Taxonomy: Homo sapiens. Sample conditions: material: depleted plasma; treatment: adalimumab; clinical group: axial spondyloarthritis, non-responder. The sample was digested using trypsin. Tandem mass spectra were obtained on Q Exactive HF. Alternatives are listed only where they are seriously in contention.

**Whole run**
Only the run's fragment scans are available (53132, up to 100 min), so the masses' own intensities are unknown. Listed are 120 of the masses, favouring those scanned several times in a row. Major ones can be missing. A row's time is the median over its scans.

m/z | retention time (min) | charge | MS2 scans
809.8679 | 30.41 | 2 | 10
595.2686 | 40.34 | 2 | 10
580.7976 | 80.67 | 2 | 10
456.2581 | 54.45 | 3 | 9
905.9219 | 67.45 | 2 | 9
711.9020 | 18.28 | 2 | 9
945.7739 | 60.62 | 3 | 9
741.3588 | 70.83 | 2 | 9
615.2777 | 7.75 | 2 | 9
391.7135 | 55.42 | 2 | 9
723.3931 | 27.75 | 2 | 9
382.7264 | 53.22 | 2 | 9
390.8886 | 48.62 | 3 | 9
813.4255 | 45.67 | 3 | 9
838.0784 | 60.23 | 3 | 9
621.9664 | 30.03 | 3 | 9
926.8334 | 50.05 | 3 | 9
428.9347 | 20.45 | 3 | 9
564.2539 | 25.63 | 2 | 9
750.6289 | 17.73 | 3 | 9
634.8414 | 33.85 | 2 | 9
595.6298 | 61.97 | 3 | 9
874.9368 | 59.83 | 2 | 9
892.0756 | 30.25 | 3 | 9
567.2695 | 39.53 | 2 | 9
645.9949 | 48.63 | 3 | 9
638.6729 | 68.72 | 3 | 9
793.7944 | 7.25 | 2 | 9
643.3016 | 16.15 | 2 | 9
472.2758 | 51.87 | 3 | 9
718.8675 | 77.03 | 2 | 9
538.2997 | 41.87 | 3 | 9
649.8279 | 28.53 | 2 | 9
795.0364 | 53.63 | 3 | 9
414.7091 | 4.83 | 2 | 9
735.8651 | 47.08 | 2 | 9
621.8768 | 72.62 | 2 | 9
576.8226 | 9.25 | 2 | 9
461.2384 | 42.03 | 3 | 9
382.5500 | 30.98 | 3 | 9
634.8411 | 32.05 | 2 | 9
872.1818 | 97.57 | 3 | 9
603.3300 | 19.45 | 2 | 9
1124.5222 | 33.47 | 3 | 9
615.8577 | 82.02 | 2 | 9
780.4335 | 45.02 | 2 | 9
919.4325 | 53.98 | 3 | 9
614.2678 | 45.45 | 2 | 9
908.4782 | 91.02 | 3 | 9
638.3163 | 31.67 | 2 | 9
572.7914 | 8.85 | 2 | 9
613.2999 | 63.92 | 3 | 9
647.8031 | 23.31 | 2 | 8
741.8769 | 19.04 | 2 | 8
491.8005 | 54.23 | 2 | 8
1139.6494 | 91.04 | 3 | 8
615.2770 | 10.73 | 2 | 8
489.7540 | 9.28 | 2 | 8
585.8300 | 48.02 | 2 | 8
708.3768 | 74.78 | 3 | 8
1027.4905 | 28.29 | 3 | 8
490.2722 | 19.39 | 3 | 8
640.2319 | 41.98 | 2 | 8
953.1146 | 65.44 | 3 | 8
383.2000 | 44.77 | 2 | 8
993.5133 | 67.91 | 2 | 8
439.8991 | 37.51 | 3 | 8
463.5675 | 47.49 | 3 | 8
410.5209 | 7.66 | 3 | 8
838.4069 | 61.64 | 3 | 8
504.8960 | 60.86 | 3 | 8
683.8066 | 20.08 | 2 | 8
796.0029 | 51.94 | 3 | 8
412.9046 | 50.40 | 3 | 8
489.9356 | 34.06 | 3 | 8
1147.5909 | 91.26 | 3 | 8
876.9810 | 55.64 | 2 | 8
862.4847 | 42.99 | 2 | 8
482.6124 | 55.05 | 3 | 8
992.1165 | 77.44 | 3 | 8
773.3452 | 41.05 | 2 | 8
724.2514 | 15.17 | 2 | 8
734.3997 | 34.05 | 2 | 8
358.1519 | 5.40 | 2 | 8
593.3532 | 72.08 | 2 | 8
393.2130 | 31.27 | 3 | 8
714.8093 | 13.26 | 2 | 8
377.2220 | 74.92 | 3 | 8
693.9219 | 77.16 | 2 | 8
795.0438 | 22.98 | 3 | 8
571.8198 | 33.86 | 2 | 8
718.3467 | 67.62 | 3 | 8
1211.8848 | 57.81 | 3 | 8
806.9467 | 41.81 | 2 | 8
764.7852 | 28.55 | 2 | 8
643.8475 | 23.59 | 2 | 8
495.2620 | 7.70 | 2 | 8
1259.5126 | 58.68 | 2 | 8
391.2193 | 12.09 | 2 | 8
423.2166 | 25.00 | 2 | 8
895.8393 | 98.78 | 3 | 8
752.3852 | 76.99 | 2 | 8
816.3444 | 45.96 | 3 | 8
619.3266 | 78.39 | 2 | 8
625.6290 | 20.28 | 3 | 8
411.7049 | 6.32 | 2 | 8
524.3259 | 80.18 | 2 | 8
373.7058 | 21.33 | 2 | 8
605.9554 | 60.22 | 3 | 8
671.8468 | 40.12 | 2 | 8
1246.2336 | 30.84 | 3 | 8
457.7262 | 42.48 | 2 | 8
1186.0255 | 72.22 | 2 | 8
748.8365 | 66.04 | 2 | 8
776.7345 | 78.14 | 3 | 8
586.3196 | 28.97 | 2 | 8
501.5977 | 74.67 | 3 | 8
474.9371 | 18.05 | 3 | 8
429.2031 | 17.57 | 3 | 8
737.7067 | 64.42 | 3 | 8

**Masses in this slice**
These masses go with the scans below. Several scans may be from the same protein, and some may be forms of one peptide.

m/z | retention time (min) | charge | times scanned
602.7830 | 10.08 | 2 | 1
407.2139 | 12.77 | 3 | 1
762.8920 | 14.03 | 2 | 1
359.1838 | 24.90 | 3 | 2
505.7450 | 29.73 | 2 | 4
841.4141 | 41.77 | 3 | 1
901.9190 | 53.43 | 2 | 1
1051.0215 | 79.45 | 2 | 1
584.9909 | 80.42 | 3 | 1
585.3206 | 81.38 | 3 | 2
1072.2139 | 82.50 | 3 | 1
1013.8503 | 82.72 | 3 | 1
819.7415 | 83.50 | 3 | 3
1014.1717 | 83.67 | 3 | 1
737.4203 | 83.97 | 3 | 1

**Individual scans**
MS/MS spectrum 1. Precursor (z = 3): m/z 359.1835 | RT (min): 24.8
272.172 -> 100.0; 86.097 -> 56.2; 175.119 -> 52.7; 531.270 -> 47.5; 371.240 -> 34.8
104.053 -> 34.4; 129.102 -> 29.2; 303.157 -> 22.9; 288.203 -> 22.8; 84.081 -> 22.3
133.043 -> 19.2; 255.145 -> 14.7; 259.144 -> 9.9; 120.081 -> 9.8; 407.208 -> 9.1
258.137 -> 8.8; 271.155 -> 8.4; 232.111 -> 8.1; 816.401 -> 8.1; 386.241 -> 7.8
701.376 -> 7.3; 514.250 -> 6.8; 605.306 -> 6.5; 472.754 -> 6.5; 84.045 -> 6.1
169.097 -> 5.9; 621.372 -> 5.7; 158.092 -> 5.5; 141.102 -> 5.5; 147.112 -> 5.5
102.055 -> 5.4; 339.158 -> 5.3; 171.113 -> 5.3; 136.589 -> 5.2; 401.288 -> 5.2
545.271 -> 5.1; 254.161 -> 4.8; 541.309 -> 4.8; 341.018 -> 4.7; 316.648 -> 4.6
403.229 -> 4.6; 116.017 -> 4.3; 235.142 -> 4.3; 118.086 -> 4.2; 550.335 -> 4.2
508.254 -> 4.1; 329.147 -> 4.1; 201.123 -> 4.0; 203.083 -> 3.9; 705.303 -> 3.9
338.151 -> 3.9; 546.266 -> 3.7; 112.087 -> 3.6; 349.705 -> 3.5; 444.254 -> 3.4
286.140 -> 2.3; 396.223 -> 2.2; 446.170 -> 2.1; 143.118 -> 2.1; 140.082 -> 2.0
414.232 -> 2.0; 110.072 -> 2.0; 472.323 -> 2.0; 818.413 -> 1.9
Likeliest peptide: MKDGLC(cam)VPR 0.99
From: Apolipoprotein M (APOM, O95445)
Explained peaks:
272.172 -> 100.0 [y2]; 86.097 -> 56.2 [Imm-L/I]; 175.119 -> 52.7 [y1]; 531.270 -> 47.5 [y4]; 371.240 -> 34.8 [y3]
104.053 -> 34.4 [Imm-M]; 129.102 -> 29.2 [n/a]; 303.157 -> 22.9 [n/a]; 288.203 -> 22.8 [n/a]; 84.081 -> 22.3 [Imm-K-NH3]
133.043 -> 19.2 [Imm-C(cam)]; 255.145 -> 14.7 [y2-NH3]; 259.144 -> 9.9 [n/a]; 120.081 -> 9.8 [n/a]; 407.208 -> 9.1 [n/a]
258.137 -> 8.8 [n/a]; 271.155 -> 8.4 [n/a]; 232.111 -> 8.1 [n/a]; 816.401 -> 8.1 [y7]; 386.241 -> 7.8 [n/a]
701.376 -> 7.3 [y6]; 514.250 -> 6.8 [n/a]; 605.306 -> 6.5 [n/a]; 472.754 -> 6.5 [y8 2+]; 84.045 -> 6.1 [n/a]
169.097 -> 5.9 [n/a]; 621.372 -> 5.7 [n/a]; 158.092 -> 5.5 [y1-NH3]; 141.102 -> 5.5 [n/a]; 147.112 -> 5.5 [n/a]
102.055 -> 5.4 [n/a]; 339.158 -> 5.3 [n/a]; 171.113 -> 5.3 [int GL]; 136.589 -> 5.2 [y2 2+]; 401.288 -> 5.2 [n/a]
545.271 -> 5.1 [b5]; 254.161 -> 4.8 [y2-H2O]; 541.309 -> 4.8 [n/a]; 341.018 -> 4.7 [n/a]; 316.648 -> 4.6 [n/a]
403.229 -> 4.6 [n/a]; 116.017 -> 4.3 [n/a]; 235.142 -> 4.3 [n/a]; 118.086 -> 4.2 [n/a]; 550.335 -> 4.2 [n/a]
508.254 -> 4.1 [n/a]; 329.147 -> 4.1 [n/a]; 201.123 -> 4.0 [n/a]; 203.083 -> 3.9 [n/a]; 705.303 -> 3.9 [b6]
338.151 -> 3.9 [n/a]; 546.266 -> 3.7 [n/a]; 112.087 -> 3.6 [Imm-R-NH3]; 349.705 -> 3.5 [n/a]; 444.254 -> 3.4 [n/a]
286.140 -> 2.3 [int DGL]; 396.223 -> 2.2 [n/a]; 446.170 -> 2.1 [int DGLC(cam)]; 143.118 -> 2.1 [int GL-CO]; 140.082 -> 2.0 [n/a]
414.232 -> 2.0 [int KDGL]; 110.072 -> 2.0 [n/a]; 472.323 -> 2.0 [n/a]; 818.413 -> 1.9 [n/a]

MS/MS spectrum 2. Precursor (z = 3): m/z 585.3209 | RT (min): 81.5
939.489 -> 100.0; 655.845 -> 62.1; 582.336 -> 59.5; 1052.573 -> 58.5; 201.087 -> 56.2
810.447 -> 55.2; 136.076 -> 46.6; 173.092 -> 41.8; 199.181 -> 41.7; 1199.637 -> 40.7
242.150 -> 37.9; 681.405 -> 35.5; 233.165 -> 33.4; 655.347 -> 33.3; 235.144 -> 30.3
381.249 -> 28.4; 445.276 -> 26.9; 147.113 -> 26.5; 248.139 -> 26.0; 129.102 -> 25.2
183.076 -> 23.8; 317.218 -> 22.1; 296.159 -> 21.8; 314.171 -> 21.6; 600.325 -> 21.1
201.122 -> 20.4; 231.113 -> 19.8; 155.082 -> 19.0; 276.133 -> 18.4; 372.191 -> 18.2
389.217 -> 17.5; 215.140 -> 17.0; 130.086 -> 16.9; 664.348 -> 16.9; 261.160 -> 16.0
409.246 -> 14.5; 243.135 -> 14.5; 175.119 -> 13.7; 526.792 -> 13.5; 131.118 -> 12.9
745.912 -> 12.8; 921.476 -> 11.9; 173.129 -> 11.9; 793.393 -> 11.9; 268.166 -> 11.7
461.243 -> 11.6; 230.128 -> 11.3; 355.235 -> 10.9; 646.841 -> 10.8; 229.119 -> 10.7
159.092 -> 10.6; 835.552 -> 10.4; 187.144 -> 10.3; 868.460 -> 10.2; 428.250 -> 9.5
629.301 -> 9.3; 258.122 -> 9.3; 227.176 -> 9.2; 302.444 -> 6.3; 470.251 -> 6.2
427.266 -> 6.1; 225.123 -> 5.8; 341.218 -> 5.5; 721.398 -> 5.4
Likeliest peptide: EALIQFLEQ(deam)VHQGIK 0.99
From: Carboxypeptidase N catalytic chain (CPN1, P15169)
Explained peaks:
939.489 -> 100.0 [y8]; 655.845 -> 62.1 [y11-NH3 2+]; 582.336 -> 59.5 [y5]; 1052.573 -> 58.5 [y9]; 201.087 -> 56.2 [b2]
810.447 -> 55.2 [y7]; 136.076 -> 46.6 [n/a]; 173.092 -> 41.8 [a2]; 199.181 -> 41.7 [int LI-CO]; 1199.637 -> 40.7 [y10]
242.150 -> 37.9 [int IQ]; 681.405 -> 35.5 [y6]; 233.165 -> 33.4 [int FL-CO]; 655.347 -> 33.3 [b11 2+]; 235.144 -> 30.3 [n/a]
381.249 -> 28.4 [n/a]; 445.276 -> 26.9 [y4]; 147.113 -> 26.5 [y1]; 248.139 -> 26.0 [int QF-CO]; 129.102 -> 25.2 [y1-H2O]
183.076 -> 23.8 [b2-H2O]; 317.218 -> 22.1 [y3]; 296.159 -> 21.8 [b3-H2O]; 314.171 -> 21.6 [b3]; 600.325 -> 21.1 [y10 2+]
201.122 -> 20.4 [int Q(deam)V-CO]; 231.113 -> 19.8 [n/a]; 155.082 -> 19.0 [n/a]; 276.133 -> 18.4 [int QF]; 372.191 -> 18.2 [n/a]
389.217 -> 17.5 [int IQF]; 215.140 -> 17.0 [int LE-CO]; 130.086 -> 16.9 [y1-NH3]; 664.348 -> 16.9 [y11 2+]; 261.160 -> 16.0 [int FL]
409.246 -> 14.5 [b4-H2O]; 243.135 -> 14.5 [int LE]; 175.119 -> 13.7 [n/a]; 526.792 -> 13.5 [y9 2+]; 131.118 -> 12.9 [n/a]
745.912 -> 12.8 [n/a]; 921.476 -> 11.9 [y8-H2O]; 173.129 -> 11.9 [n/a]; 793.393 -> 11.9 [n/a]; 268.166 -> 11.7 [n/a]
461.243 -> 11.6 [y8-H2O 2+]; 230.128 -> 11.3 [n/a]; 355.235 -> 10.9 [int LIQ]; 646.841 -> 10.8 [n/a]; 229.119 -> 10.7 [int Q(deam)V]
159.092 -> 10.6 [n/a]; 835.552 -> 10.4 [n/a]; 187.144 -> 10.3 [n/a]; 868.460 -> 10.2 [n/a]; 428.250 -> 9.5 [y4-NH3]
629.301 -> 9.3 [n/a]; 258.122 -> 9.3 [n/a]; 227.176 -> 9.2 [int LI]; 302.444 -> 6.3 [n/a]; 470.251 -> 6.2 [y8 2+]
427.266 -> 6.1 [y4-H2O]; 225.123 -> 5.8 [int LE-H2O]; 341.218 -> 5.5 [n/a]; 721.398 -> 5.4 [n/a]

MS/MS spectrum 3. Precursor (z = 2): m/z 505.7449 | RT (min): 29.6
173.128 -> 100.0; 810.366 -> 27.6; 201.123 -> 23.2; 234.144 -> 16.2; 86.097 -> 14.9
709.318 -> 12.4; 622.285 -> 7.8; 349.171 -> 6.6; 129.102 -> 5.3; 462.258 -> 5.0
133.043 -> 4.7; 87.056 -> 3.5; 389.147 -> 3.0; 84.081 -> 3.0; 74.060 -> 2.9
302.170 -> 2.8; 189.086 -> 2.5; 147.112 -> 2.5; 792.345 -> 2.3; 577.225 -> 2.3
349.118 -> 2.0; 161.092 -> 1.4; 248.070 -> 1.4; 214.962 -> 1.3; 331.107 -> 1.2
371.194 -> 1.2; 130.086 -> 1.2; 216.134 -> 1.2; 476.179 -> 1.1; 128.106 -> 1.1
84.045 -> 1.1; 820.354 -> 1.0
Likeliest peptide: SLTSC(cam)LDSK 0.99
From: Apolipoprotein M (APOM, O95445)
Explained peaks:
173.128 -> 100.0 [a2]; 810.366 -> 27.6 [y7]; 201.123 -> 23.2 [b2]; 234.144 -> 16.2 [y2]; 86.097 -> 14.9 [Imm-L/I]
709.318 -> 12.4 [y6]; 622.285 -> 7.8 [y5]; 349.171 -> 6.6 [y3]; 129.102 -> 5.3 [y1-H2O]; 462.258 -> 5.0 [y4]
133.043 -> 4.7 [Imm-C(cam)]; 87.056 -> 3.5 [n/a]; 389.147 -> 3.0 [int C(cam)LD]; 84.081 -> 3.0 [Imm-K-NH3]; 74.060 -> 2.9 [Imm-T]
302.170 -> 2.8 [b3]; 189.086 -> 2.5 [int TS]; 147.112 -> 2.5 [y1]; 792.345 -> 2.3 [n/a]; 577.225 -> 2.3 [n/a]
349.118 -> 2.0 [int TSC(cam)]; 161.092 -> 1.4 [int TS-CO]; 248.070 -> 1.4 [int SC(cam)]; 214.962 -> 1.3 [n/a]; 331.107 -> 1.2 [int TSC(cam)-H2O]
371.194 -> 1.2 [b4-H2O]; 130.086 -> 1.2 [y1-NH3]; 216.134 -> 1.2 [y2-H2O]; 476.179 -> 1.1 [int SC(cam)LD]; 128.106 -> 1.1 [n/a]
84.045 -> 1.1 [n/a]; 820.354 -> 1.0 [n/a]

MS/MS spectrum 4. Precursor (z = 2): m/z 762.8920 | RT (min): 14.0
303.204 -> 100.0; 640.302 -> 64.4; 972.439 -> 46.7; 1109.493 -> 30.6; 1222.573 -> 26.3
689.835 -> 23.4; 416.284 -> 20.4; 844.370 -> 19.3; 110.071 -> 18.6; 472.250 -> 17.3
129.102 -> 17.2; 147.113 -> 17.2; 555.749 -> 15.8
Likeliest peptide: LRSDENEQHLGVK 0.99
From: Mannan-binding lectin serine protease 1 (MASP1, P48740)
Explained peaks:
303.204 -> 100.0 [y3]; 640.302 -> 64.4 [b11 2+]; 972.439 -> 46.7 [b8]; 1109.493 -> 30.6 [b9]; 1222.573 -> 26.3 [b10]
689.835 -> 23.4 [b12 2+]; 416.284 -> 20.4 [y4]; 844.370 -> 19.3 [b7]; 110.071 -> 18.6 [Imm-H]; 472.250 -> 17.3 [b4]
129.102 -> 17.2 [y1-H2O]; 147.113 -> 17.2 [y1]; 555.749 -> 15.8 [n/a]

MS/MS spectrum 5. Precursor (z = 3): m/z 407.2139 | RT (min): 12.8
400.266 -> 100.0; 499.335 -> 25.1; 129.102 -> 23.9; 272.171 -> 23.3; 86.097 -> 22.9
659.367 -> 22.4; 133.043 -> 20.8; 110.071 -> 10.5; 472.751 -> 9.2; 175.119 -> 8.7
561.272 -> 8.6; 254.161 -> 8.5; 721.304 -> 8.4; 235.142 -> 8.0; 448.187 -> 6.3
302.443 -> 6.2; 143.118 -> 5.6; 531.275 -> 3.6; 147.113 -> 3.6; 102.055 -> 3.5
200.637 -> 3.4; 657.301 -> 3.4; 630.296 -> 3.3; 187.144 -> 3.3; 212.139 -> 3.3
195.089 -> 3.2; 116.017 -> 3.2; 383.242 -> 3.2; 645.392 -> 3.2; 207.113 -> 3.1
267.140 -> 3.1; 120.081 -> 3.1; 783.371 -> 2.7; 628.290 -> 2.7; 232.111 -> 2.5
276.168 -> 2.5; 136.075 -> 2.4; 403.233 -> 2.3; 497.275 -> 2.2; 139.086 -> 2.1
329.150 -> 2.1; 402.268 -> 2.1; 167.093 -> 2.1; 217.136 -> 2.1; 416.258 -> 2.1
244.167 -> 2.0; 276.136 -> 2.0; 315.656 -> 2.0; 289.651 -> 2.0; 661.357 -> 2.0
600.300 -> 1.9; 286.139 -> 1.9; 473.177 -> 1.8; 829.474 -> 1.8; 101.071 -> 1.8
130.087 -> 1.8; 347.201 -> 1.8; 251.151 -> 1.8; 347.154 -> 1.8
Likeliest peptide: M(ox)KDGLC(cam)VPRK 0.99
From: Apolipoprotein M (APOM, O95445)
Explained peaks:
400.266 -> 100.0 [y3]; 499.335 -> 25.1 [y4]; 129.102 -> 23.9 [y1-H2O]; 272.171 -> 23.3 [n/a]; 86.097 -> 22.9 [Imm-L/I]
659.367 -> 22.4 [y5]; 133.043 -> 20.8 [Imm-C(cam)]; 110.071 -> 10.5 [n/a]; 472.751 -> 9.2 [y8 2+]; 175.119 -> 8.7 [n/a]
561.272 -> 8.6 [b5]; 254.161 -> 8.5 [int PR]; 721.304 -> 8.4 [b6]; 235.142 -> 8.0 [n/a]; 448.187 -> 6.3 [b4]
302.443 -> 6.2 [n/a]; 143.118 -> 5.6 [n/a]; 531.275 -> 3.6 [n/a]; 147.113 -> 3.6 [y1]; 102.055 -> 3.5 [n/a]
200.637 -> 3.4 [y3 2+]; 657.301 -> 3.4 [b6-CH4SO]; 630.296 -> 3.3 [n/a]; 187.144 -> 3.3 [n/a]; 212.139 -> 3.3 [b2-CH4SO]
195.089 -> 3.2 [n/a]; 116.017 -> 3.2 [n/a]; 383.242 -> 3.2 [y3-NH3]; 645.392 -> 3.2 [n/a]; 207.113 -> 3.1 [n/a]
267.140 -> 3.1 [n/a]; 120.081 -> 3.1 [n/a]; 783.371 -> 2.7 [n/a]; 628.290 -> 2.7 [n/a]; 232.111 -> 2.5 [n/a]
276.168 -> 2.5 [n/a]; 136.075 -> 2.4 [n/a]; 403.233 -> 2.3 [n/a]; 497.275 -> 2.2 [b5-CH4SO]; 139.086 -> 2.1 [n/a]
329.150 -> 2.1 [n/a]; 402.268 -> 2.1 [n/a]; 167.093 -> 2.1 [n/a]; 217.136 -> 2.1 [n/a]; 416.258 -> 2.1 [n/a]
244.167 -> 2.0 [n/a]; 276.136 -> 2.0 [b2]; 315.656 -> 2.0 [n/a]; 289.651 -> 2.0 [n/a]; 661.357 -> 2.0 [n/a]
600.300 -> 1.9 [n/a]; 286.139 -> 1.9 [int DGL]; 473.177 -> 1.8 [n/a]; 829.474 -> 1.8 [y7]; 101.071 -> 1.8 [n/a]
130.087 -> 1.8 [y1-NH3]; 347.201 -> 1.8 [n/a]; 251.151 -> 1.8 [n/a]; 347.154 -> 1.8 [n/a]

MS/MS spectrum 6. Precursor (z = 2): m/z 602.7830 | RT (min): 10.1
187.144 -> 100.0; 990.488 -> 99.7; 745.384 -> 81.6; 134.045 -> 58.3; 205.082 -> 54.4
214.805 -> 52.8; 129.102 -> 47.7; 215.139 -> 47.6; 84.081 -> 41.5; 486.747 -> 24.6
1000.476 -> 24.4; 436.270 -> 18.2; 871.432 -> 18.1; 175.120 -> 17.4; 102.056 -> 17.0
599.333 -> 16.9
Likeliest peptide: KGHIYQGSEAD 0.99
From: Complement C1q subcomponent subunit A (C1QA, P02745)
Explained peaks:
187.144 -> 100.0 [n/a]; 990.488 -> 99.7 [n/a]; 745.384 -> 81.6 [n/a]; 134.045 -> 58.3 [y1]; 205.082 -> 54.4 [y2]
214.805 -> 52.8 [n/a]; 129.102 -> 47.7 [n/a]; 215.139 -> 47.6 [n/a]; 84.081 -> 41.5 [Imm-K-NH3]; 486.747 -> 24.6 [n/a]
1000.476 -> 24.4 [b9]; 436.270 -> 18.2 [b4]; 871.432 -> 18.1 [b8]; 175.120 -> 17.4 [n/a]; 102.056 -> 17.0 [Imm-E]
599.333 -> 16.9 [b5]

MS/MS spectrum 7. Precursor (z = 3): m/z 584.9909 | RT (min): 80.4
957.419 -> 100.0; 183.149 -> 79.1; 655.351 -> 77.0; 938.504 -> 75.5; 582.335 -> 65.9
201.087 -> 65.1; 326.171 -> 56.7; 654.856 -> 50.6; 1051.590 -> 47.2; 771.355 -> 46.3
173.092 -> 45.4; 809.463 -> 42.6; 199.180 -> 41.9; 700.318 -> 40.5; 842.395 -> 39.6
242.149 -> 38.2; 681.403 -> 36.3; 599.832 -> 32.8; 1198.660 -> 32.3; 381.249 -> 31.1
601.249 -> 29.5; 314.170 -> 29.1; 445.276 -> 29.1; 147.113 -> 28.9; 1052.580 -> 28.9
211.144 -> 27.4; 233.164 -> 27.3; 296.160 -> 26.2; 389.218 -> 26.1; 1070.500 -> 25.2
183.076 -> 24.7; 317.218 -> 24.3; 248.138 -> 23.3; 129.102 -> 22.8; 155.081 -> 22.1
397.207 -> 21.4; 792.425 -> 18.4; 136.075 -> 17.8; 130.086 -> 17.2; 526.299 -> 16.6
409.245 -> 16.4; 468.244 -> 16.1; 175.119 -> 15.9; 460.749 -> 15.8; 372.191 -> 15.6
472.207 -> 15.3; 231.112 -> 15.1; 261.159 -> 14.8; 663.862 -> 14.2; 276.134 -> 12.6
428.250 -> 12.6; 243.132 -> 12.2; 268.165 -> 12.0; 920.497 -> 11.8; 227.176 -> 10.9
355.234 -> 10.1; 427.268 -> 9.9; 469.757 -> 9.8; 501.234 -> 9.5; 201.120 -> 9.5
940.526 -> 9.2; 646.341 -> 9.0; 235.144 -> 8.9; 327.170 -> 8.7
Compared with scan 2, this peptide measures about 0.99 Da lighter. Shared peaks include scan 2's b2, b3, y1, y3, y4, y5 and y6. Moved by the same mass, divided by the ion's charge: scan 2's b11 2+ to 654.856, y7 to 809.463, y8 to 938.504, y8 2+ to 469.757, y9 to 1051.590.
Likeliest peptide: EALIQFLEQVHQGIK 0.99
From: Carboxypeptidase N catalytic chain (CPN1, P15169)
Explained peaks:
957.419 -> 100.0 [n/a]; 183.149 -> 79.1 [n/a]; 655.351 -> 77.0 [y11-NH3 2+]; 938.504 -> 75.5 [y8]; 582.335 -> 65.9 [y5]
201.087 -> 65.1 [b2]; 326.171 -> 56.7 [n/a]; 654.856 -> 50.6 [b11 2+]; 1051.590 -> 47.2 [y9]; 771.355 -> 46.3 [n/a]
173.092 -> 45.4 [a2]; 809.463 -> 42.6 [y7]; 199.180 -> 41.9 [int LI-CO]; 700.318 -> 40.5 [n/a]; 842.395 -> 39.6 [n/a]
242.149 -> 38.2 [int IQ]; 681.403 -> 36.3 [y6]; 599.832 -> 32.8 [y10 2+]; 1198.660 -> 32.3 [y10]; 381.249 -> 31.1 [n/a]
601.249 -> 29.5 [n/a]; 314.170 -> 29.1 [b3]; 445.276 -> 29.1 [y4]; 147.113 -> 28.9 [y1]; 1052.580 -> 28.9 [n/a]
211.144 -> 27.4 [n/a]; 233.164 -> 27.3 [int FL-CO]; 296.160 -> 26.2 [b3-H2O]; 389.218 -> 26.1 [int IQF]; 1070.500 -> 25.2 [n/a]
183.076 -> 24.7 [b2-H2O]; 317.218 -> 24.3 [y3]; 248.138 -> 23.3 [int QF-CO]; 129.102 -> 22.8 [y1-H2O]; 155.081 -> 22.1 [n/a]
397.207 -> 21.4 [n/a]; 792.425 -> 18.4 [n/a]; 136.075 -> 17.8 [n/a]; 130.086 -> 17.2 [y1-NH3]; 526.299 -> 16.6 [y9 2+]
409.245 -> 16.4 [b4-H2O]; 468.244 -> 16.1 [n/a]; 175.119 -> 15.9 [n/a]; 460.749 -> 15.8 [y8-H2O 2+]; 372.191 -> 15.6 [n/a]
472.207 -> 15.3 [n/a]; 231.112 -> 15.1 [n/a]; 261.159 -> 14.8 [int FL]; 663.862 -> 14.2 [y11 2+]; 276.134 -> 12.6 [int QF]
428.250 -> 12.6 [y4-NH3]; 243.132 -> 12.2 [int LE]; 268.165 -> 12.0 [n/a]; 920.497 -> 11.8 [y8-H2O]; 227.176 -> 10.9 [int LI]
355.234 -> 10.1 [int LIQ]; 427.268 -> 9.9 [y4-H2O]; 469.757 -> 9.8 [y8 2+]; 501.234 -> 9.5 [n/a]; 201.120 -> 9.5 [n/a]
940.526 -> 9.2 [n/a]; 646.341 -> 9.0 [b11-NH3 2+]; 235.144 -> 8.9 [n/a]; 327.170 -> 8.7 [n/a]

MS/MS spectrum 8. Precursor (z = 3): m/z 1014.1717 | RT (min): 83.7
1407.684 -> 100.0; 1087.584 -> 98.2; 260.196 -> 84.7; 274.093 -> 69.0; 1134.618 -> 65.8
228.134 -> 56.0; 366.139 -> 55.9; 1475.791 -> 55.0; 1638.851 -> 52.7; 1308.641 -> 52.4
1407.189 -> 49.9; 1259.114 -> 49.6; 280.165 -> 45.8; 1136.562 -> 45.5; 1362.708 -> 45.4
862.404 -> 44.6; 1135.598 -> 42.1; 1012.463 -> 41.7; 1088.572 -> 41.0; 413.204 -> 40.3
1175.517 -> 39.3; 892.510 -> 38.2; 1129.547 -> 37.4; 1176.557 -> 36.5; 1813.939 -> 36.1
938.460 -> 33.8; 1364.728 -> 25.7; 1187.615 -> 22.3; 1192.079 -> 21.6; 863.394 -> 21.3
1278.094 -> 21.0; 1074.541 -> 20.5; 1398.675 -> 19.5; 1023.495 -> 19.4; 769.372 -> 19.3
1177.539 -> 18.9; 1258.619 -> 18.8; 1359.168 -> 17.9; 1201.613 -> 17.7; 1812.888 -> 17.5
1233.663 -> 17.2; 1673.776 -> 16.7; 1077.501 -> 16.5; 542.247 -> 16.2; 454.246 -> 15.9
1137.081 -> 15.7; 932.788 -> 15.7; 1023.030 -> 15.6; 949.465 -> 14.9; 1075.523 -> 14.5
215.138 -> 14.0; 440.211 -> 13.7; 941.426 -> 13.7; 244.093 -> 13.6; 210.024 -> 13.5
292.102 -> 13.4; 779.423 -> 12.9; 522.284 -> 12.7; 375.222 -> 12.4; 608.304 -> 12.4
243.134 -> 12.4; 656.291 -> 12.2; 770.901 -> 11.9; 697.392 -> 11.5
Likeliest peptide: NIPTVN(deam)ENLENYYLEVNQLEKFDIK 0.55; else NIPTVNENLEN(deam)YYLEVNQLEKFDIK 0.30; else NIPTVNEN(deam)LENYYLEVNQLEKFDIK 0.05
The doubt is over which residue is modified.
From: Lumican (LUM, P51884)
Explained peaks, taking the likeliest candidate:
1407.684 -> 100.0 [y23 2+ 13C]; 1087.584 -> 98.2 [n/a]; 260.196 -> 84.7 [y2]; 274.093 -> 69.0 [n/a]; 1134.618 -> 65.8 [y9]
228.134 -> 56.0 [b2]; 366.139 -> 55.9 [n/a]; 1475.791 -> 55.0 [y12]; 1638.851 -> 52.7 [y13]; 1308.641 -> 52.4 [n/a]
1407.189 -> 49.9 [y23 2+]; 1259.114 -> 49.6 [y20 2+ 13C]; 280.165 -> 45.8 [n/a]; 1136.562 -> 45.5 [y18 2+]; 1362.708 -> 45.4 [y11]
862.404 -> 44.6 [n/a]; 1135.598 -> 42.1 [n/a]; 1012.463 -> 41.7 [n/a]; 1088.572 -> 41.0 [n/a]; 413.204 -> 40.3 [int PTVN(deam)]
1175.517 -> 39.3 [n/a]; 892.510 -> 38.2 [y7]; 1129.547 -> 37.4 [n/a]; 1176.557 -> 36.5 [n/a]; 1813.939 -> 36.1 [n/a]
938.460 -> 33.8 [y23 3+]; 1364.728 -> 25.7 [n/a]; 1187.615 -> 22.3 [n/a]; 1192.079 -> 21.6 [y19-H2O 2+]; 863.394 -> 21.3 [n/a]
1278.094 -> 21.0 [n/a]; 1074.541 -> 20.5 [n/a]; 1398.675 -> 19.5 [y23-NH3 2+]; 1023.495 -> 19.4 [n/a]; 769.372 -> 19.3 [b7]
1177.539 -> 18.9 [n/a]; 1258.619 -> 18.8 [y20 2+]; 1359.168 -> 17.9 [n/a]; 1201.613 -> 17.7 [n/a]; 1812.888 -> 17.5 [n/a]
1233.663 -> 17.2 [y10]; 1673.776 -> 16.7 [n/a]; 1077.501 -> 16.5 [n/a]; 542.247 -> 16.2 [n/a]; 454.246 -> 15.9 [n/a]
1137.081 -> 15.7 [n/a]; 932.788 -> 15.7 [n/a]; 1023.030 -> 15.6 [y16 2+]; 949.465 -> 14.9 [y15-H2O 2+]; 1075.523 -> 14.5 [n/a]
215.138 -> 14.0 [n/a]; 440.211 -> 13.7 [n/a]; 941.426 -> 13.7 [n/a]; 244.093 -> 13.6 [n/a]; 210.024 -> 13.5 [n/a]
292.102 -> 13.4 [n/a]; 779.423 -> 12.9 [y6]; 522.284 -> 12.7 [y4]; 375.222 -> 12.4 [y3]; 608.304 -> 12.4 [n/a]
243.134 -> 12.4 [n/a]; 656.291 -> 12.2 [n/a]; 770.901 -> 11.9 [n/a]; 697.392 -> 11.5 [n/a]

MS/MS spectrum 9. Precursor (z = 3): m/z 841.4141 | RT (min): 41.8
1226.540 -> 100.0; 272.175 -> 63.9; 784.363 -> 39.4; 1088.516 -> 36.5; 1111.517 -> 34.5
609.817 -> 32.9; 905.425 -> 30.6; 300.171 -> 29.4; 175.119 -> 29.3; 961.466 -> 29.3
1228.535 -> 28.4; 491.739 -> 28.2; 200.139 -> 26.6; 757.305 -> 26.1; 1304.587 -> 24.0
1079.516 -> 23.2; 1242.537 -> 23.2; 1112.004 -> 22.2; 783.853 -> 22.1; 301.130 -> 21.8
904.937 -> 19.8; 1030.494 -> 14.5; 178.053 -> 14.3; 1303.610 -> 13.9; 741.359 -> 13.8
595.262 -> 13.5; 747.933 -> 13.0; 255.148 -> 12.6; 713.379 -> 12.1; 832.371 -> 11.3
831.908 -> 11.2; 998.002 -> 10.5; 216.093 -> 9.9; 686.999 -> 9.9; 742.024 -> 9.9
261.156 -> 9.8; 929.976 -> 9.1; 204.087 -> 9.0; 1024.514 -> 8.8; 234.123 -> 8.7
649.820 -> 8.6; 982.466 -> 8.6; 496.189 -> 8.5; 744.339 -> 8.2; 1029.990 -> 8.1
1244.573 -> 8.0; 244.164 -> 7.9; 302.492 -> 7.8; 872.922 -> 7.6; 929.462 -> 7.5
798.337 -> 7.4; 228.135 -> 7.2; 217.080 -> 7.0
Likeliest peptide: WIYHLTEGSTDLRTEGRPDM(ox)K via the M+1 peak 0.75
From: Apolipoprotein M (APOM, O95445), if the peptide is right
Explained peaks:
1226.540 -> 100.0 [n/a]; 272.175 -> 63.9 [a2]; 784.363 -> 39.4 [n/a]; 1088.516 -> 36.5 [y9-NH3]; 1111.517 -> 34.5 [y19 2+]
609.817 -> 32.9 [y10 2+]; 905.425 -> 30.6 [n/a]; 300.171 -> 29.4 [b2]; 175.119 -> 29.3 [n/a]; 961.466 -> 29.3 [y17 2+]
1228.535 -> 28.4 [n/a]; 491.739 -> 28.2 [b8-H2O 2+]; 200.139 -> 26.6 [n/a]; 757.305 -> 26.1 [n/a]; 1304.587 -> 24.0 [n/a]
1079.516 -> 23.2 [n/a]; 1242.537 -> 23.2 [n/a]; 1112.004 -> 22.2 [n/a]; 783.853 -> 22.1 [n/a]; 301.130 -> 21.8 [n/a]
904.937 -> 19.8 [y16 2+]; 1030.494 -> 14.5 [y18 2+ 13C]; 178.053 -> 14.3 [n/a]; 1303.610 -> 13.9 [b11]; 741.359 -> 13.8 [y19 3+]
595.262 -> 13.5 [n/a]; 747.933 -> 13.0 [n/a]; 255.148 -> 12.6 [n/a]; 713.379 -> 12.1 [b5]; 832.371 -> 11.3 [n/a]
831.908 -> 11.2 [n/a]; 998.002 -> 10.5 [y18-CH4SO 2+]; 216.093 -> 9.9 [n/a]; 686.999 -> 9.9 [y18 3+]; 742.024 -> 9.9 [n/a]
261.156 -> 9.8 [n/a]; 929.976 -> 9.1 [n/a]; 204.087 -> 9.0 [n/a]; 1024.514 -> 8.8 [n/a]; 234.123 -> 8.7 [n/a]
649.820 -> 8.6 [n/a]; 982.466 -> 8.6 [b8-H2O]; 496.189 -> 8.5 [n/a]; 744.339 -> 8.2 [n/a]; 1029.990 -> 8.1 [y18 2+]
1244.573 -> 8.0 [n/a]; 244.164 -> 7.9 [n/a]; 302.492 -> 7.8 [n/a]; 872.922 -> 7.6 [y16-CH4SO 2+]; 929.462 -> 7.5 [n/a]
798.337 -> 7.4 [n/a]; 228.135 -> 7.2 [n/a]; 217.080 -> 7.0 [n/a]

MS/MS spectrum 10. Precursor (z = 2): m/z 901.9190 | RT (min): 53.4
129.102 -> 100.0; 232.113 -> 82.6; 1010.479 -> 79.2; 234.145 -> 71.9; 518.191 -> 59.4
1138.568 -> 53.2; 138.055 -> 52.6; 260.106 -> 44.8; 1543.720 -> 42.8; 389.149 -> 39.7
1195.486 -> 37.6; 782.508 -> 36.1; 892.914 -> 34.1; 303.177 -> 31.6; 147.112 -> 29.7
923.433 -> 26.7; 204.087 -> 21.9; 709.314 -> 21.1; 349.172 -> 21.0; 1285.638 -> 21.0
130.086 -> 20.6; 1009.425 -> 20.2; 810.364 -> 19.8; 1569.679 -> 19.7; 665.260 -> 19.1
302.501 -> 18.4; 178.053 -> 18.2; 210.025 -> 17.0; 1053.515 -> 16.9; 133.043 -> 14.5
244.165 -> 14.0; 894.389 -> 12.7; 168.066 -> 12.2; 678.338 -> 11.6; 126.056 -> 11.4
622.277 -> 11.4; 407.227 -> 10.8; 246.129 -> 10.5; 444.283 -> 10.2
Compared with scan 3, the neutral mass is about 792.35 Da heavier. Recurring here: that scan's y1, y2, y3, y5, y6 and y7.
Likeliest peptide: C(cam)VEEFKSLTSC(cam)LDSK 0.99
From: Apolipoprotein M (APOM, O95445)
Explained peaks:
129.102 -> 100.0 [y1-H2O]; 232.113 -> 82.6 [a2]; 1010.479 -> 79.2 [y9]; 234.145 -> 71.9 [y2]; 518.191 -> 59.4 [b4]
1138.568 -> 53.2 [y10]; 138.055 -> 52.6 [n/a]; 260.106 -> 44.8 [b2]; 1543.720 -> 42.8 [y13]; 389.149 -> 39.7 [b3]
1195.486 -> 37.6 [n/a]; 782.508 -> 36.1 [n/a]; 892.914 -> 34.1 [precursor-H2O 2+]; 303.177 -> 31.6 [n/a]; 147.112 -> 29.7 [y1]
923.433 -> 26.7 [y8]; 204.087 -> 21.9 [n/a]; 709.314 -> 21.1 [y6]; 349.172 -> 21.0 [y3]; 1285.638 -> 21.0 [y11]
130.086 -> 20.6 [y1-NH3]; 1009.425 -> 20.2 [n/a]; 810.364 -> 19.8 [y7]; 1569.679 -> 19.7 [b13]; 665.260 -> 19.1 [b5]
302.501 -> 18.4 [n/a]; 178.053 -> 18.2 [n/a]; 210.025 -> 17.0 [n/a]; 1053.515 -> 16.9 [n/a]; 133.043 -> 14.5 [a1]
244.165 -> 14.0 [n/a]; 894.389 -> 12.7 [n/a]; 168.066 -> 12.2 [n/a]; 678.338 -> 11.6 [n/a]; 126.056 -> 11.4 [n/a]
622.277 -> 11.4 [y5]; 407.227 -> 10.8 [n/a]; 246.129 -> 10.5 [n/a]; 444.283 -> 10.2 [n/a]

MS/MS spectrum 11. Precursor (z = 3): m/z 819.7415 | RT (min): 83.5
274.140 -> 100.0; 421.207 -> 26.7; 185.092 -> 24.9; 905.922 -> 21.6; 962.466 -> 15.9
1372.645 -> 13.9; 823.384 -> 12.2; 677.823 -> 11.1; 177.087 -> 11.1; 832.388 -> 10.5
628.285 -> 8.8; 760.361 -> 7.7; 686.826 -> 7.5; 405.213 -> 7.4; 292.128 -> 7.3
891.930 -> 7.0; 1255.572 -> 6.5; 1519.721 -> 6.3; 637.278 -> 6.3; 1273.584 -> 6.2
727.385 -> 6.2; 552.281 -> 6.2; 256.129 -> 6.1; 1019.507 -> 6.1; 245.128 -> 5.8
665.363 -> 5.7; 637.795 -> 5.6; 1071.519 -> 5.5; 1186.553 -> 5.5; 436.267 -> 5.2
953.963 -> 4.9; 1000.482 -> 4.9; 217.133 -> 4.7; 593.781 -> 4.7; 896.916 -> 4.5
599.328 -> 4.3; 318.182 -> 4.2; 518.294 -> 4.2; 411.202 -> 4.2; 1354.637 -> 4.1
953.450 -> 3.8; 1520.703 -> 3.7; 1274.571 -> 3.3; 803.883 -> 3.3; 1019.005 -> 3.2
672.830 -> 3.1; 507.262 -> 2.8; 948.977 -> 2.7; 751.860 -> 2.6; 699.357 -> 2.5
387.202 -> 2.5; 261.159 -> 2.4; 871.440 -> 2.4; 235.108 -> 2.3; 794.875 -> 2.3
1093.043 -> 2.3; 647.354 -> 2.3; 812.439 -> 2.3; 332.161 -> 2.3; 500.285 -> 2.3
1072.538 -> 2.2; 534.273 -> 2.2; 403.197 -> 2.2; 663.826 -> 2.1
Relative to scan 6, the neutral mass is about 1252.65 Da heavier. Recurring here: that scan's b4, b5, b8 and b9.
Likeliest peptide: KGHIYQGSEADSVFSGFLIFPSA 0.99
From: Complement C1q subcomponent subunit A (C1QA, P02745)
Explained peaks:
274.140 -> 100.0 [y3]; 421.207 -> 26.7 [y4]; 185.092 -> 24.9 [int PS]; 905.922 -> 21.6 [b17 2+]; 962.466 -> 15.9 [b18 2+]
1372.645 -> 13.9 [b13]; 823.384 -> 12.2 [b16-H2O 2+]; 677.823 -> 11.1 [b13-H2O 2+]; 177.087 -> 11.1 [y2]; 832.388 -> 10.5 [b16 2+]
628.285 -> 8.8 [b12-H2O 2+]; 760.361 -> 7.7 [b14 2+]; 686.826 -> 7.5 [b13 2+]; 405.213 -> 7.4 [int IYQ]; 292.128 -> 7.3 [int YQ]
891.930 -> 7.0 [n/a]; 1255.572 -> 6.5 [b12-H2O]; 1519.721 -> 6.3 [b14]; 637.278 -> 6.3 [n/a]; 1273.584 -> 6.2 [b12]
727.385 -> 6.2 [b6]; 552.281 -> 6.2 [n/a]; 256.129 -> 6.1 [y3-H2O]; 1019.507 -> 6.1 [b19 2+ 13C]; 245.128 -> 5.8 [int FP]
665.363 -> 5.7 [n/a]; 637.795 -> 5.6 [n/a]; 1071.519 -> 5.5 [b10]; 1186.553 -> 5.5 [b11]; 436.267 -> 5.2 [b4]
953.963 -> 4.9 [n/a]; 1000.482 -> 4.9 [b9]; 217.133 -> 4.7 [int FP-CO]; 593.781 -> 4.7 [b11 2+]; 896.916 -> 4.5 [b17-H2O 2+]
599.328 -> 4.3 [b5]; 318.182 -> 4.2 [int GFL]; 518.294 -> 4.2 [n/a]; 411.202 -> 4.2 [n/a]; 1354.637 -> 4.1 [b13-H2O]
953.450 -> 3.8 [b18-H2O 2+]; 1520.703 -> 3.7 [n/a]; 1274.571 -> 3.3 [n/a]; 803.883 -> 3.3 [b15 2+]; 1019.005 -> 3.2 [b19 2+]
672.830 -> 3.1 [n/a]; 507.262 -> 2.8 [n/a]; 948.977 -> 2.7 [n/a]; 751.860 -> 2.6 [n/a]; 699.357 -> 2.5 [n/a]
387.202 -> 2.5 [n/a]; 261.159 -> 2.4 [int FL]; 871.440 -> 2.4 [b8]; 235.108 -> 2.3 [int FS]; 794.875 -> 2.3 [b15-H2O 2+]
1093.043 -> 2.3 [n/a]; 647.354 -> 2.3 [n/a]; 812.439 -> 2.3 [n/a]; 332.161 -> 2.3 [int FPS]; 500.285 -> 2.3 [n/a]
1072.538 -> 2.2 [n/a]; 534.273 -> 2.2 [n/a]; 403.197 -> 2.2 [y4-H2O]; 663.826 -> 2.1 [n/a]

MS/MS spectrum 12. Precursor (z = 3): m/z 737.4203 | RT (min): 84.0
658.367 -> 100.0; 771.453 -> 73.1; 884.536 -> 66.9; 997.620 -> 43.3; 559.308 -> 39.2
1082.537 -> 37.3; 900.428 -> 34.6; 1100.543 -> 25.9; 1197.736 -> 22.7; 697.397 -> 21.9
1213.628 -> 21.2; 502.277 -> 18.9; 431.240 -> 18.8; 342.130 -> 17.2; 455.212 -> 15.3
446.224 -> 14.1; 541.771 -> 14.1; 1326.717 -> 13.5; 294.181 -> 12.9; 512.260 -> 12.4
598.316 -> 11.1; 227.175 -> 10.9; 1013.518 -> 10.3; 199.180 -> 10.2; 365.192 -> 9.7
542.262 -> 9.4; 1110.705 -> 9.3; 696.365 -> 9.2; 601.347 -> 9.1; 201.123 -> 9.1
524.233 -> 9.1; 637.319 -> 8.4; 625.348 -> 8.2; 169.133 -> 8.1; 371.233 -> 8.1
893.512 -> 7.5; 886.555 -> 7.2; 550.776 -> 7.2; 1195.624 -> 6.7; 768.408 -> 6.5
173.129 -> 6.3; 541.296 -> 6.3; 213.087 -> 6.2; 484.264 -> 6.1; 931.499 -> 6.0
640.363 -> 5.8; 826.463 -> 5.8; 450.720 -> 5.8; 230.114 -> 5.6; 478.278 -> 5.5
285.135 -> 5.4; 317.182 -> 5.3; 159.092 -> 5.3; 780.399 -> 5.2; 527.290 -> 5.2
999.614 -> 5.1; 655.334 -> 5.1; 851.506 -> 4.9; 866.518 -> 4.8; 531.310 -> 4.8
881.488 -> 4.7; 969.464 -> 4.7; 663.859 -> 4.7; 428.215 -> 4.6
Likeliest peptide: STKEIPDEISILLLGVAHFK 0.99
From: Pigment epithelium-derived factor (SERPINF1, P36955)
Explained peaks:
658.367 -> 100.0 [y6]; 771.453 -> 73.1 [y7]; 884.536 -> 66.9 [y8]; 997.620 -> 43.3 [y9]; 559.308 -> 39.2 [b5]
1082.537 -> 37.3 [b10-H2O]; 900.428 -> 34.6 [b8]; 1100.543 -> 25.9 [b10]; 1197.736 -> 22.7 [y11]; 697.397 -> 21.9 [n/a]
1213.628 -> 21.2 [b11]; 502.277 -> 18.9 [y4]; 431.240 -> 18.8 [y3]; 342.130 -> 17.2 [int PDE]; 455.212 -> 15.3 [int EIPD]
446.224 -> 14.1 [b4]; 541.771 -> 14.1 [b10-H2O 2+]; 1326.717 -> 13.5 [b12]; 294.181 -> 12.9 [y2]; 512.260 -> 12.4 [n/a]
598.316 -> 11.1 [b11-H2O 2+]; 227.175 -> 10.9 [int IL]; 1013.518 -> 10.3 [b9]; 199.180 -> 10.2 [int IL-CO]; 365.192 -> 9.7 [int GVAH]
542.262 -> 9.4 [b10-NH3 2+]; 1110.705 -> 9.3 [y10]; 696.365 -> 9.2 [n/a]; 601.347 -> 9.1 [y5]; 201.123 -> 9.1 [int IS]
524.233 -> 9.1 [n/a]; 637.319 -> 8.4 [n/a]; 625.348 -> 8.2 [n/a]; 169.133 -> 8.1 [n/a]; 371.233 -> 8.1 [n/a]
893.512 -> 7.5 [n/a]; 886.555 -> 7.2 [n/a]; 550.776 -> 7.2 [b10 2+]; 1195.624 -> 6.7 [b11-H2O]; 768.408 -> 6.5 [n/a]
173.129 -> 6.3 [int IS-CO]; 541.296 -> 6.3 [b5-H2O]; 213.087 -> 6.2 [int PD]; 484.264 -> 6.1 [y4-H2O]; 931.499 -> 6.0 [n/a]
640.363 -> 5.8 [n/a]; 826.463 -> 5.8 [y15 2+]; 450.720 -> 5.8 [b8 2+]; 230.114 -> 5.6 [n/a]; 478.278 -> 5.5 [n/a]
285.135 -> 5.4 [int HF]; 317.182 -> 5.3 [b3]; 159.092 -> 5.3 [b3 2+]; 780.399 -> 5.2 [n/a]; 527.290 -> 5.2 [n/a]
999.614 -> 5.1 [n/a]; 655.334 -> 5.1 [n/a]; 851.506 -> 4.9 [n/a]; 866.518 -> 4.8 [n/a]; 531.310 -> 4.8 [a5]
881.488 -> 4.7 [n/a]; 969.464 -> 4.7 [n/a]; 663.859 -> 4.7 [b12 2+]; 428.215 -> 4.6 [b4-H2O]

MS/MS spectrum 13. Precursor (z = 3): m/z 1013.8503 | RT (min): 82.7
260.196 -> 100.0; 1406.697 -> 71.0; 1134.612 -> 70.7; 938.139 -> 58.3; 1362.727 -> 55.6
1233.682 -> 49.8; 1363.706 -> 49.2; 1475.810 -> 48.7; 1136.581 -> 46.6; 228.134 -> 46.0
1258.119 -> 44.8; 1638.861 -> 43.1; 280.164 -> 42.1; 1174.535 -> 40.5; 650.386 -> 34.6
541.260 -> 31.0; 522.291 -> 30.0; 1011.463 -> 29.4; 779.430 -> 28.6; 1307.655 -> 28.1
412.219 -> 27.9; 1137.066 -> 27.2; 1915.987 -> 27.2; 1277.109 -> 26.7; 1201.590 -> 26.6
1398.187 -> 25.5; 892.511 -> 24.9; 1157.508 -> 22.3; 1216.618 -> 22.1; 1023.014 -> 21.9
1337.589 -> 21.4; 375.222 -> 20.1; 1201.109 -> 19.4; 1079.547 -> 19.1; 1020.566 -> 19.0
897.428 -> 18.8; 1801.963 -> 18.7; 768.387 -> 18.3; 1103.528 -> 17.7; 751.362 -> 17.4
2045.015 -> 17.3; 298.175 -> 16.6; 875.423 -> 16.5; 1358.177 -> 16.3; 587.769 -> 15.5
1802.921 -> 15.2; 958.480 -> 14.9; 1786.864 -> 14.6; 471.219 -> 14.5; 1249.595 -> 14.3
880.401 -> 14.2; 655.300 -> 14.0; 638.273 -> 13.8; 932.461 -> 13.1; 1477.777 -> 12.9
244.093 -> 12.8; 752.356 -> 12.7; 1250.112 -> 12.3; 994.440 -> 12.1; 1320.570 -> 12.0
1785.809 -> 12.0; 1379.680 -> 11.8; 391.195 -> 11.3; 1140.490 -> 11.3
Likeliest peptide: NIPTVNENLENYYLEVNQLEKFDIK 0.99
From: Lumican (LUM, P51884)
Explained peaks:
260.196 -> 100.0 [y2]; 1406.697 -> 71.0 [y23 2+]; 1134.612 -> 70.7 [y9]; 938.139 -> 58.3 [y23 3+]; 1362.727 -> 55.6 [y11]
1233.682 -> 49.8 [y10]; 1363.706 -> 49.2 [n/a]; 1475.810 -> 48.7 [y12]; 1136.581 -> 46.6 [y18 2+]; 228.134 -> 46.0 [b2]
1258.119 -> 44.8 [y20 2+]; 1638.861 -> 43.1 [y13]; 280.164 -> 42.1 [int PTV-H2O]; 1174.535 -> 40.5 [n/a]; 650.386 -> 34.6 [y5]
541.260 -> 31.0 [int PTVNE]; 522.291 -> 30.0 [y4]; 1011.463 -> 29.4 [n/a]; 779.430 -> 28.6 [y6]; 1307.655 -> 28.1 [y21 2+]
412.219 -> 27.9 [int PTVN]; 1137.066 -> 27.2 [n/a]; 1915.987 -> 27.2 [y15]; 1277.109 -> 26.7 [n/a]; 1201.590 -> 26.6 [n/a]
1398.187 -> 25.5 [y23-NH3 2+]; 892.511 -> 24.9 [y7]; 1157.508 -> 22.3 [n/a]; 1216.618 -> 22.1 [n/a]; 1023.014 -> 21.9 [y16 2+]
1337.589 -> 21.4 [n/a]; 375.222 -> 20.1 [y3]; 1201.109 -> 19.4 [y19 2+]; 1079.547 -> 19.1 [y17 2+]; 1020.566 -> 19.0 [y8]
897.428 -> 18.8 [n/a]; 1801.963 -> 18.7 [n/a]; 768.387 -> 18.3 [b7]; 1103.528 -> 17.7 [n/a]; 751.362 -> 17.4 [b7-NH3]
2045.015 -> 17.3 [y16]; 298.175 -> 16.6 [int PTV]; 875.423 -> 16.5 [n/a]; 1358.177 -> 16.3 [y22 2+]; 587.769 -> 15.5 [n/a]
1802.921 -> 15.2 [n/a]; 958.480 -> 14.9 [y15 2+]; 1786.864 -> 14.6 [n/a]; 471.219 -> 14.5 [int NENL]; 1249.595 -> 14.3 [y20-NH3 2+]
880.401 -> 14.2 [n/a]; 655.300 -> 14.0 [int PTVNEN]; 638.273 -> 13.8 [n/a]; 932.461 -> 13.1 [n/a]; 1477.777 -> 12.9 [n/a]
244.093 -> 12.8 [int NE]; 752.356 -> 12.7 [n/a]; 1250.112 -> 12.3 [n/a]; 994.440 -> 12.1 [n/a]; 1320.570 -> 12.0 [n/a]
1785.809 -> 12.0 [n/a]; 1379.680 -> 11.8 [n/a]; 391.195 -> 11.3 [int KFD]; 1140.490 -> 11.3 [n/a]

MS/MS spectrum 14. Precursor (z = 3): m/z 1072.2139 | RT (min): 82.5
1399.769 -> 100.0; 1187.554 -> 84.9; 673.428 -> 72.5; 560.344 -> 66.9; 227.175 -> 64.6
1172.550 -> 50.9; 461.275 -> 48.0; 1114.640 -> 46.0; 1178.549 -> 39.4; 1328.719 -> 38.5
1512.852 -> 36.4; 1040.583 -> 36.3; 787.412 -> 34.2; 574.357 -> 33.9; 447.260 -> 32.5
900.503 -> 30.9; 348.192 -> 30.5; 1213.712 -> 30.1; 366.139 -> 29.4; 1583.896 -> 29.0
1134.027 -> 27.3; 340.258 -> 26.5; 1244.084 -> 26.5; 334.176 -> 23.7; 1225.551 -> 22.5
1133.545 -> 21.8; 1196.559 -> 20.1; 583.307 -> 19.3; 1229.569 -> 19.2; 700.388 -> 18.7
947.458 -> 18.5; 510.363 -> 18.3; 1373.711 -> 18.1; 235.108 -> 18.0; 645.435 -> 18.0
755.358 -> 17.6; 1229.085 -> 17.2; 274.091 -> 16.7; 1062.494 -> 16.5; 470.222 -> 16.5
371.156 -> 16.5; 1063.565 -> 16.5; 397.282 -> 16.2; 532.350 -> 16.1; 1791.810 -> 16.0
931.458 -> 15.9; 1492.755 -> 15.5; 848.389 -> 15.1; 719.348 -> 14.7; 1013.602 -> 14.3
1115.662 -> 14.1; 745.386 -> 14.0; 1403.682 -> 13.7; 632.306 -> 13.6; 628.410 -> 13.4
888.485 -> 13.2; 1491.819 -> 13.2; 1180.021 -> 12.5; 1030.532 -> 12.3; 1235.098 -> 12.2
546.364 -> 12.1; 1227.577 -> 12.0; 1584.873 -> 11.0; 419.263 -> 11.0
Likeliest peptide: ILATATTSTSGM(ox)VEASQ(deam)MPTVIYVSPVNTVK via the M+1 peak 0.20; else ILATATTSTSGMVEASQM(ox)PTVIYVSPVNTVK via the M+2 peak 0.15; else ILATATTSTSGM(ox)VEASQMPTVIYVSPVNTVK via the M+2 peak 0.10
From: Ligand-dependent nuclear receptor-interacting factor 1 (LRIF1, Q5T3J3), if the peptide is right
Explained peaks, taking the likeliest candidate:
1399.769 -> 100.0 [y13-NH3]; 1187.554 -> 84.9 [n/a]; 673.428 -> 72.5 [n/a]; 560.344 -> 66.9 [y5]; 227.175 -> 64.6 [b2]
1172.550 -> 50.9 [n/a]; 461.275 -> 48.0 [y4]; 1114.640 -> 46.0 [n/a]; 1178.549 -> 39.4 [n/a]; 1328.719 -> 38.5 [n/a]
1512.852 -> 36.4 [n/a]; 1040.583 -> 36.3 [n/a]; 787.412 -> 34.2 [n/a]; 574.357 -> 33.9 [n/a]; 447.260 -> 32.5 [n/a]
900.503 -> 30.9 [n/a]; 348.192 -> 30.5 [n/a]; 1213.712 -> 30.1 [n/a]; 366.139 -> 29.4 [n/a]; 1583.896 -> 29.0 [n/a]
1134.027 -> 27.3 [n/a]; 340.258 -> 26.5 [n/a]; 1244.084 -> 26.5 [n/a]; 334.176 -> 23.7 [n/a]; 1225.551 -> 22.5 [n/a]
1133.545 -> 21.8 [b12-H2O]; 1196.559 -> 20.1 [n/a]; 583.307 -> 19.3 [n/a]; 1229.569 -> 19.2 [n/a]; 700.388 -> 18.7 [y13-NH3 2+]
947.458 -> 18.5 [n/a]; 510.363 -> 18.3 [n/a]; 1373.711 -> 18.1 [n/a]; 235.108 -> 18.0 [n/a]; 645.435 -> 18.0 [n/a]
755.358 -> 17.6 [n/a]; 1229.085 -> 17.2 [n/a]; 274.091 -> 16.7 [n/a]; 1062.494 -> 16.5 [n/a]; 470.222 -> 16.5 [n/a]
371.156 -> 16.5 [n/a]; 1063.565 -> 16.5 [n/a]; 397.282 -> 16.2 [n/a]; 532.350 -> 16.1 [n/a]; 1791.810 -> 16.0 [n/a]
931.458 -> 15.9 [n/a]; 1492.755 -> 15.5 [n/a]; 848.389 -> 15.1 [n/a]; 719.348 -> 14.7 [n/a]; 1013.602 -> 14.3 [n/a]
1115.662 -> 14.1 [n/a]; 745.386 -> 14.0 [n/a]; 1403.682 -> 13.7 [n/a]; 632.306 -> 13.6 [n/a]; 628.410 -> 13.4 [n/a]
888.485 -> 13.2 [n/a]; 1491.819 -> 13.2 [n/a]; 1180.021 -> 12.5 [n/a]; 1030.532 -> 12.3 [n/a]; 1235.098 -> 12.2 [n/a]
546.364 -> 12.1 [n/a]; 1227.577 -> 12.0 [n/a]; 1584.873 -> 11.0 [n/a]; 419.263 -> 11.0 [n/a]

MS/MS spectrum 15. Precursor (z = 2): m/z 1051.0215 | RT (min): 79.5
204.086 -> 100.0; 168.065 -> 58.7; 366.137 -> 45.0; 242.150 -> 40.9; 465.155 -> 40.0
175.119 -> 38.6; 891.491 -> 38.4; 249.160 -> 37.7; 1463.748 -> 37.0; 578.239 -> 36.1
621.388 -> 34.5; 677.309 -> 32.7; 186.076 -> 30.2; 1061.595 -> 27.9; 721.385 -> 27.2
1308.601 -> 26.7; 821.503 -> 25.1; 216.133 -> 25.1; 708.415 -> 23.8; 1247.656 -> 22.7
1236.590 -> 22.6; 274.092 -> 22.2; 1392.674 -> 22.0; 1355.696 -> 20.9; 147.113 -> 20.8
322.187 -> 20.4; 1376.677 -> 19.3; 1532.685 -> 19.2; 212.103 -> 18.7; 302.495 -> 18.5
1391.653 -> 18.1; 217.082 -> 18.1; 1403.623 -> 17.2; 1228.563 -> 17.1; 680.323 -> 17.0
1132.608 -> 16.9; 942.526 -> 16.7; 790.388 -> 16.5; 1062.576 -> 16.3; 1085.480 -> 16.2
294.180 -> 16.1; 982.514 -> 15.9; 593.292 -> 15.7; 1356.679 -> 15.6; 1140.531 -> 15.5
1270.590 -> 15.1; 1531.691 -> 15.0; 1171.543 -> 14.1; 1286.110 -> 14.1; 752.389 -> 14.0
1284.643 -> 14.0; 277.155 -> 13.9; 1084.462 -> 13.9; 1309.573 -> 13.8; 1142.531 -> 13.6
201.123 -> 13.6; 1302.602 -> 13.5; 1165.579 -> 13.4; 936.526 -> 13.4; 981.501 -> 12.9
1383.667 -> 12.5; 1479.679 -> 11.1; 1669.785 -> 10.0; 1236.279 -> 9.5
Likeliest peptide: SLQEMKLQSLFDSPDFSK via the M+1 peak 0.70
From: Pigment epithelium-derived factor (SERPINF1, P36955), if the peptide is right
Explained peaks:
204.086 -> 100.0 [n/a]; 168.065 -> 58.7 [n/a]; 366.137 -> 45.0 [n/a]; 242.150 -> 40.9 [n/a]; 465.155 -> 40.0 [n/a]
175.119 -> 38.6 [n/a]; 891.491 -> 38.4 [n/a]; 249.160 -> 37.7 [n/a]; 1463.748 -> 37.0 [n/a]; 578.239 -> 36.1 [n/a]
621.388 -> 34.5 [n/a]; 677.309 -> 32.7 [n/a]; 186.076 -> 30.2 [n/a]; 1061.595 -> 27.9 [n/a]; 721.385 -> 27.2 [n/a]
1308.601 -> 26.7 [n/a]; 821.503 -> 25.1 [n/a]; 216.133 -> 25.1 [y2-H2O]; 708.415 -> 23.8 [n/a]; 1247.656 -> 22.7 [n/a]
1236.590 -> 22.6 [n/a]; 274.092 -> 22.2 [n/a]; 1392.674 -> 22.0 [n/a]; 1355.696 -> 20.9 [n/a]; 147.113 -> 20.8 [y1]
322.187 -> 20.4 [n/a]; 1376.677 -> 19.3 [n/a]; 1532.685 -> 19.2 [n/a]; 212.103 -> 18.7 [n/a]; 302.495 -> 18.5 [n/a]
1391.653 -> 18.1 [n/a]; 217.082 -> 18.1 [n/a]; 1403.623 -> 17.2 [n/a]; 1228.563 -> 17.1 [n/a]; 680.323 -> 17.0 [y6]
1132.608 -> 16.9 [n/a]; 942.526 -> 16.7 [n/a]; 790.388 -> 16.5 [n/a]; 1062.576 -> 16.3 [n/a]; 1085.480 -> 16.2 [n/a]
294.180 -> 16.1 [n/a]; 982.514 -> 15.9 [n/a]; 593.292 -> 15.7 [y5]; 1356.679 -> 15.6 [n/a]; 1140.531 -> 15.5 [n/a]
1270.590 -> 15.1 [y11]; 1531.691 -> 15.0 [n/a]; 1171.543 -> 14.1 [n/a]; 1286.110 -> 14.1 [n/a]; 752.389 -> 14.0 [n/a]
1284.643 -> 14.0 [n/a]; 277.155 -> 13.9 [n/a]; 1084.462 -> 13.9 [n/a]; 1309.573 -> 13.8 [n/a]; 1142.531 -> 13.6 [y10]
201.123 -> 13.6 [b2]; 1302.602 -> 13.5 [n/a]; 1165.579 -> 13.4 [n/a]; 936.526 -> 13.4 [n/a]; 981.501 -> 12.9 [n/a]
1383.667 -> 12.5 [y12]; 1479.679 -> 11.1 [n/a]; 1669.785 -> 10.0 [n/a]; 1236.279 -> 9.5 [n/a]

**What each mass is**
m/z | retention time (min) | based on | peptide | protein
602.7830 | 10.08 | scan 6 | KGHIYQGSEAD | C1QA
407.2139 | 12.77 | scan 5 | M(ox)KDGLC(cam)VPRK | APOM
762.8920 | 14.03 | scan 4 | LRSDENEQHLGVK | MASP1
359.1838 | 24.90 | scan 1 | MKDGLC(cam)VPR | APOM
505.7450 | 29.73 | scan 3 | SLTSC(cam)LDSK | APOM
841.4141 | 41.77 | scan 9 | WIYHLTEGSTDLRTEGRPDM(ox)K via the M+1 peak (uncertain) | APOM, if the peptide is right
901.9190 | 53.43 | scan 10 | C(cam)VEEFKSLTSC(cam)LDSK | APOM
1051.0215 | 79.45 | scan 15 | SLQEMKLQSLFDSPDFSK via the M+1 peak (uncertain) | SERPINF1, if the peptide is right
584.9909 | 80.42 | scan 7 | EALIQFLEQVHQGIK | CPN1
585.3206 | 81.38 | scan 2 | EALIQFLEQ(deam)VHQGIK | CPN1
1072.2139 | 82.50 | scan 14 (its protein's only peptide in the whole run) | ILATATTSTSGM(ox)VEASQ(deam)MPTVIYVSPVNTVK via the M+1 peak (only a guess) | LRIF1, if the peptide is right (rests on one peptide)
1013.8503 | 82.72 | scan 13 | NIPTVNENLENYYLEVNQLEKFDIK | LUM
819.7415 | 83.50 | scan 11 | KGHIYQGSEADSVFSGFLIFPSA | C1QA
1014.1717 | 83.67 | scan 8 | NIPTVN(deam)ENLENYYLEVNQLEKFDIK (site uncertain) | LUM
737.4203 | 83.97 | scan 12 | STKEIPDEISILLLGVAHFK | SERPINF1

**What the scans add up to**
- Scans 1, 3, 5 and 10: 4 peptides of Apolipoprotein M (APOM, O95445). These scans cover residues 90-99 and 157-171 of its 188 residues. Scan 9 may belong here too.
- Scans 6 and 11: 2 peptides of Complement C1q subcomponent subunit A (C1QA, P02745). These scans cover residues 223-245 of its 245 residues.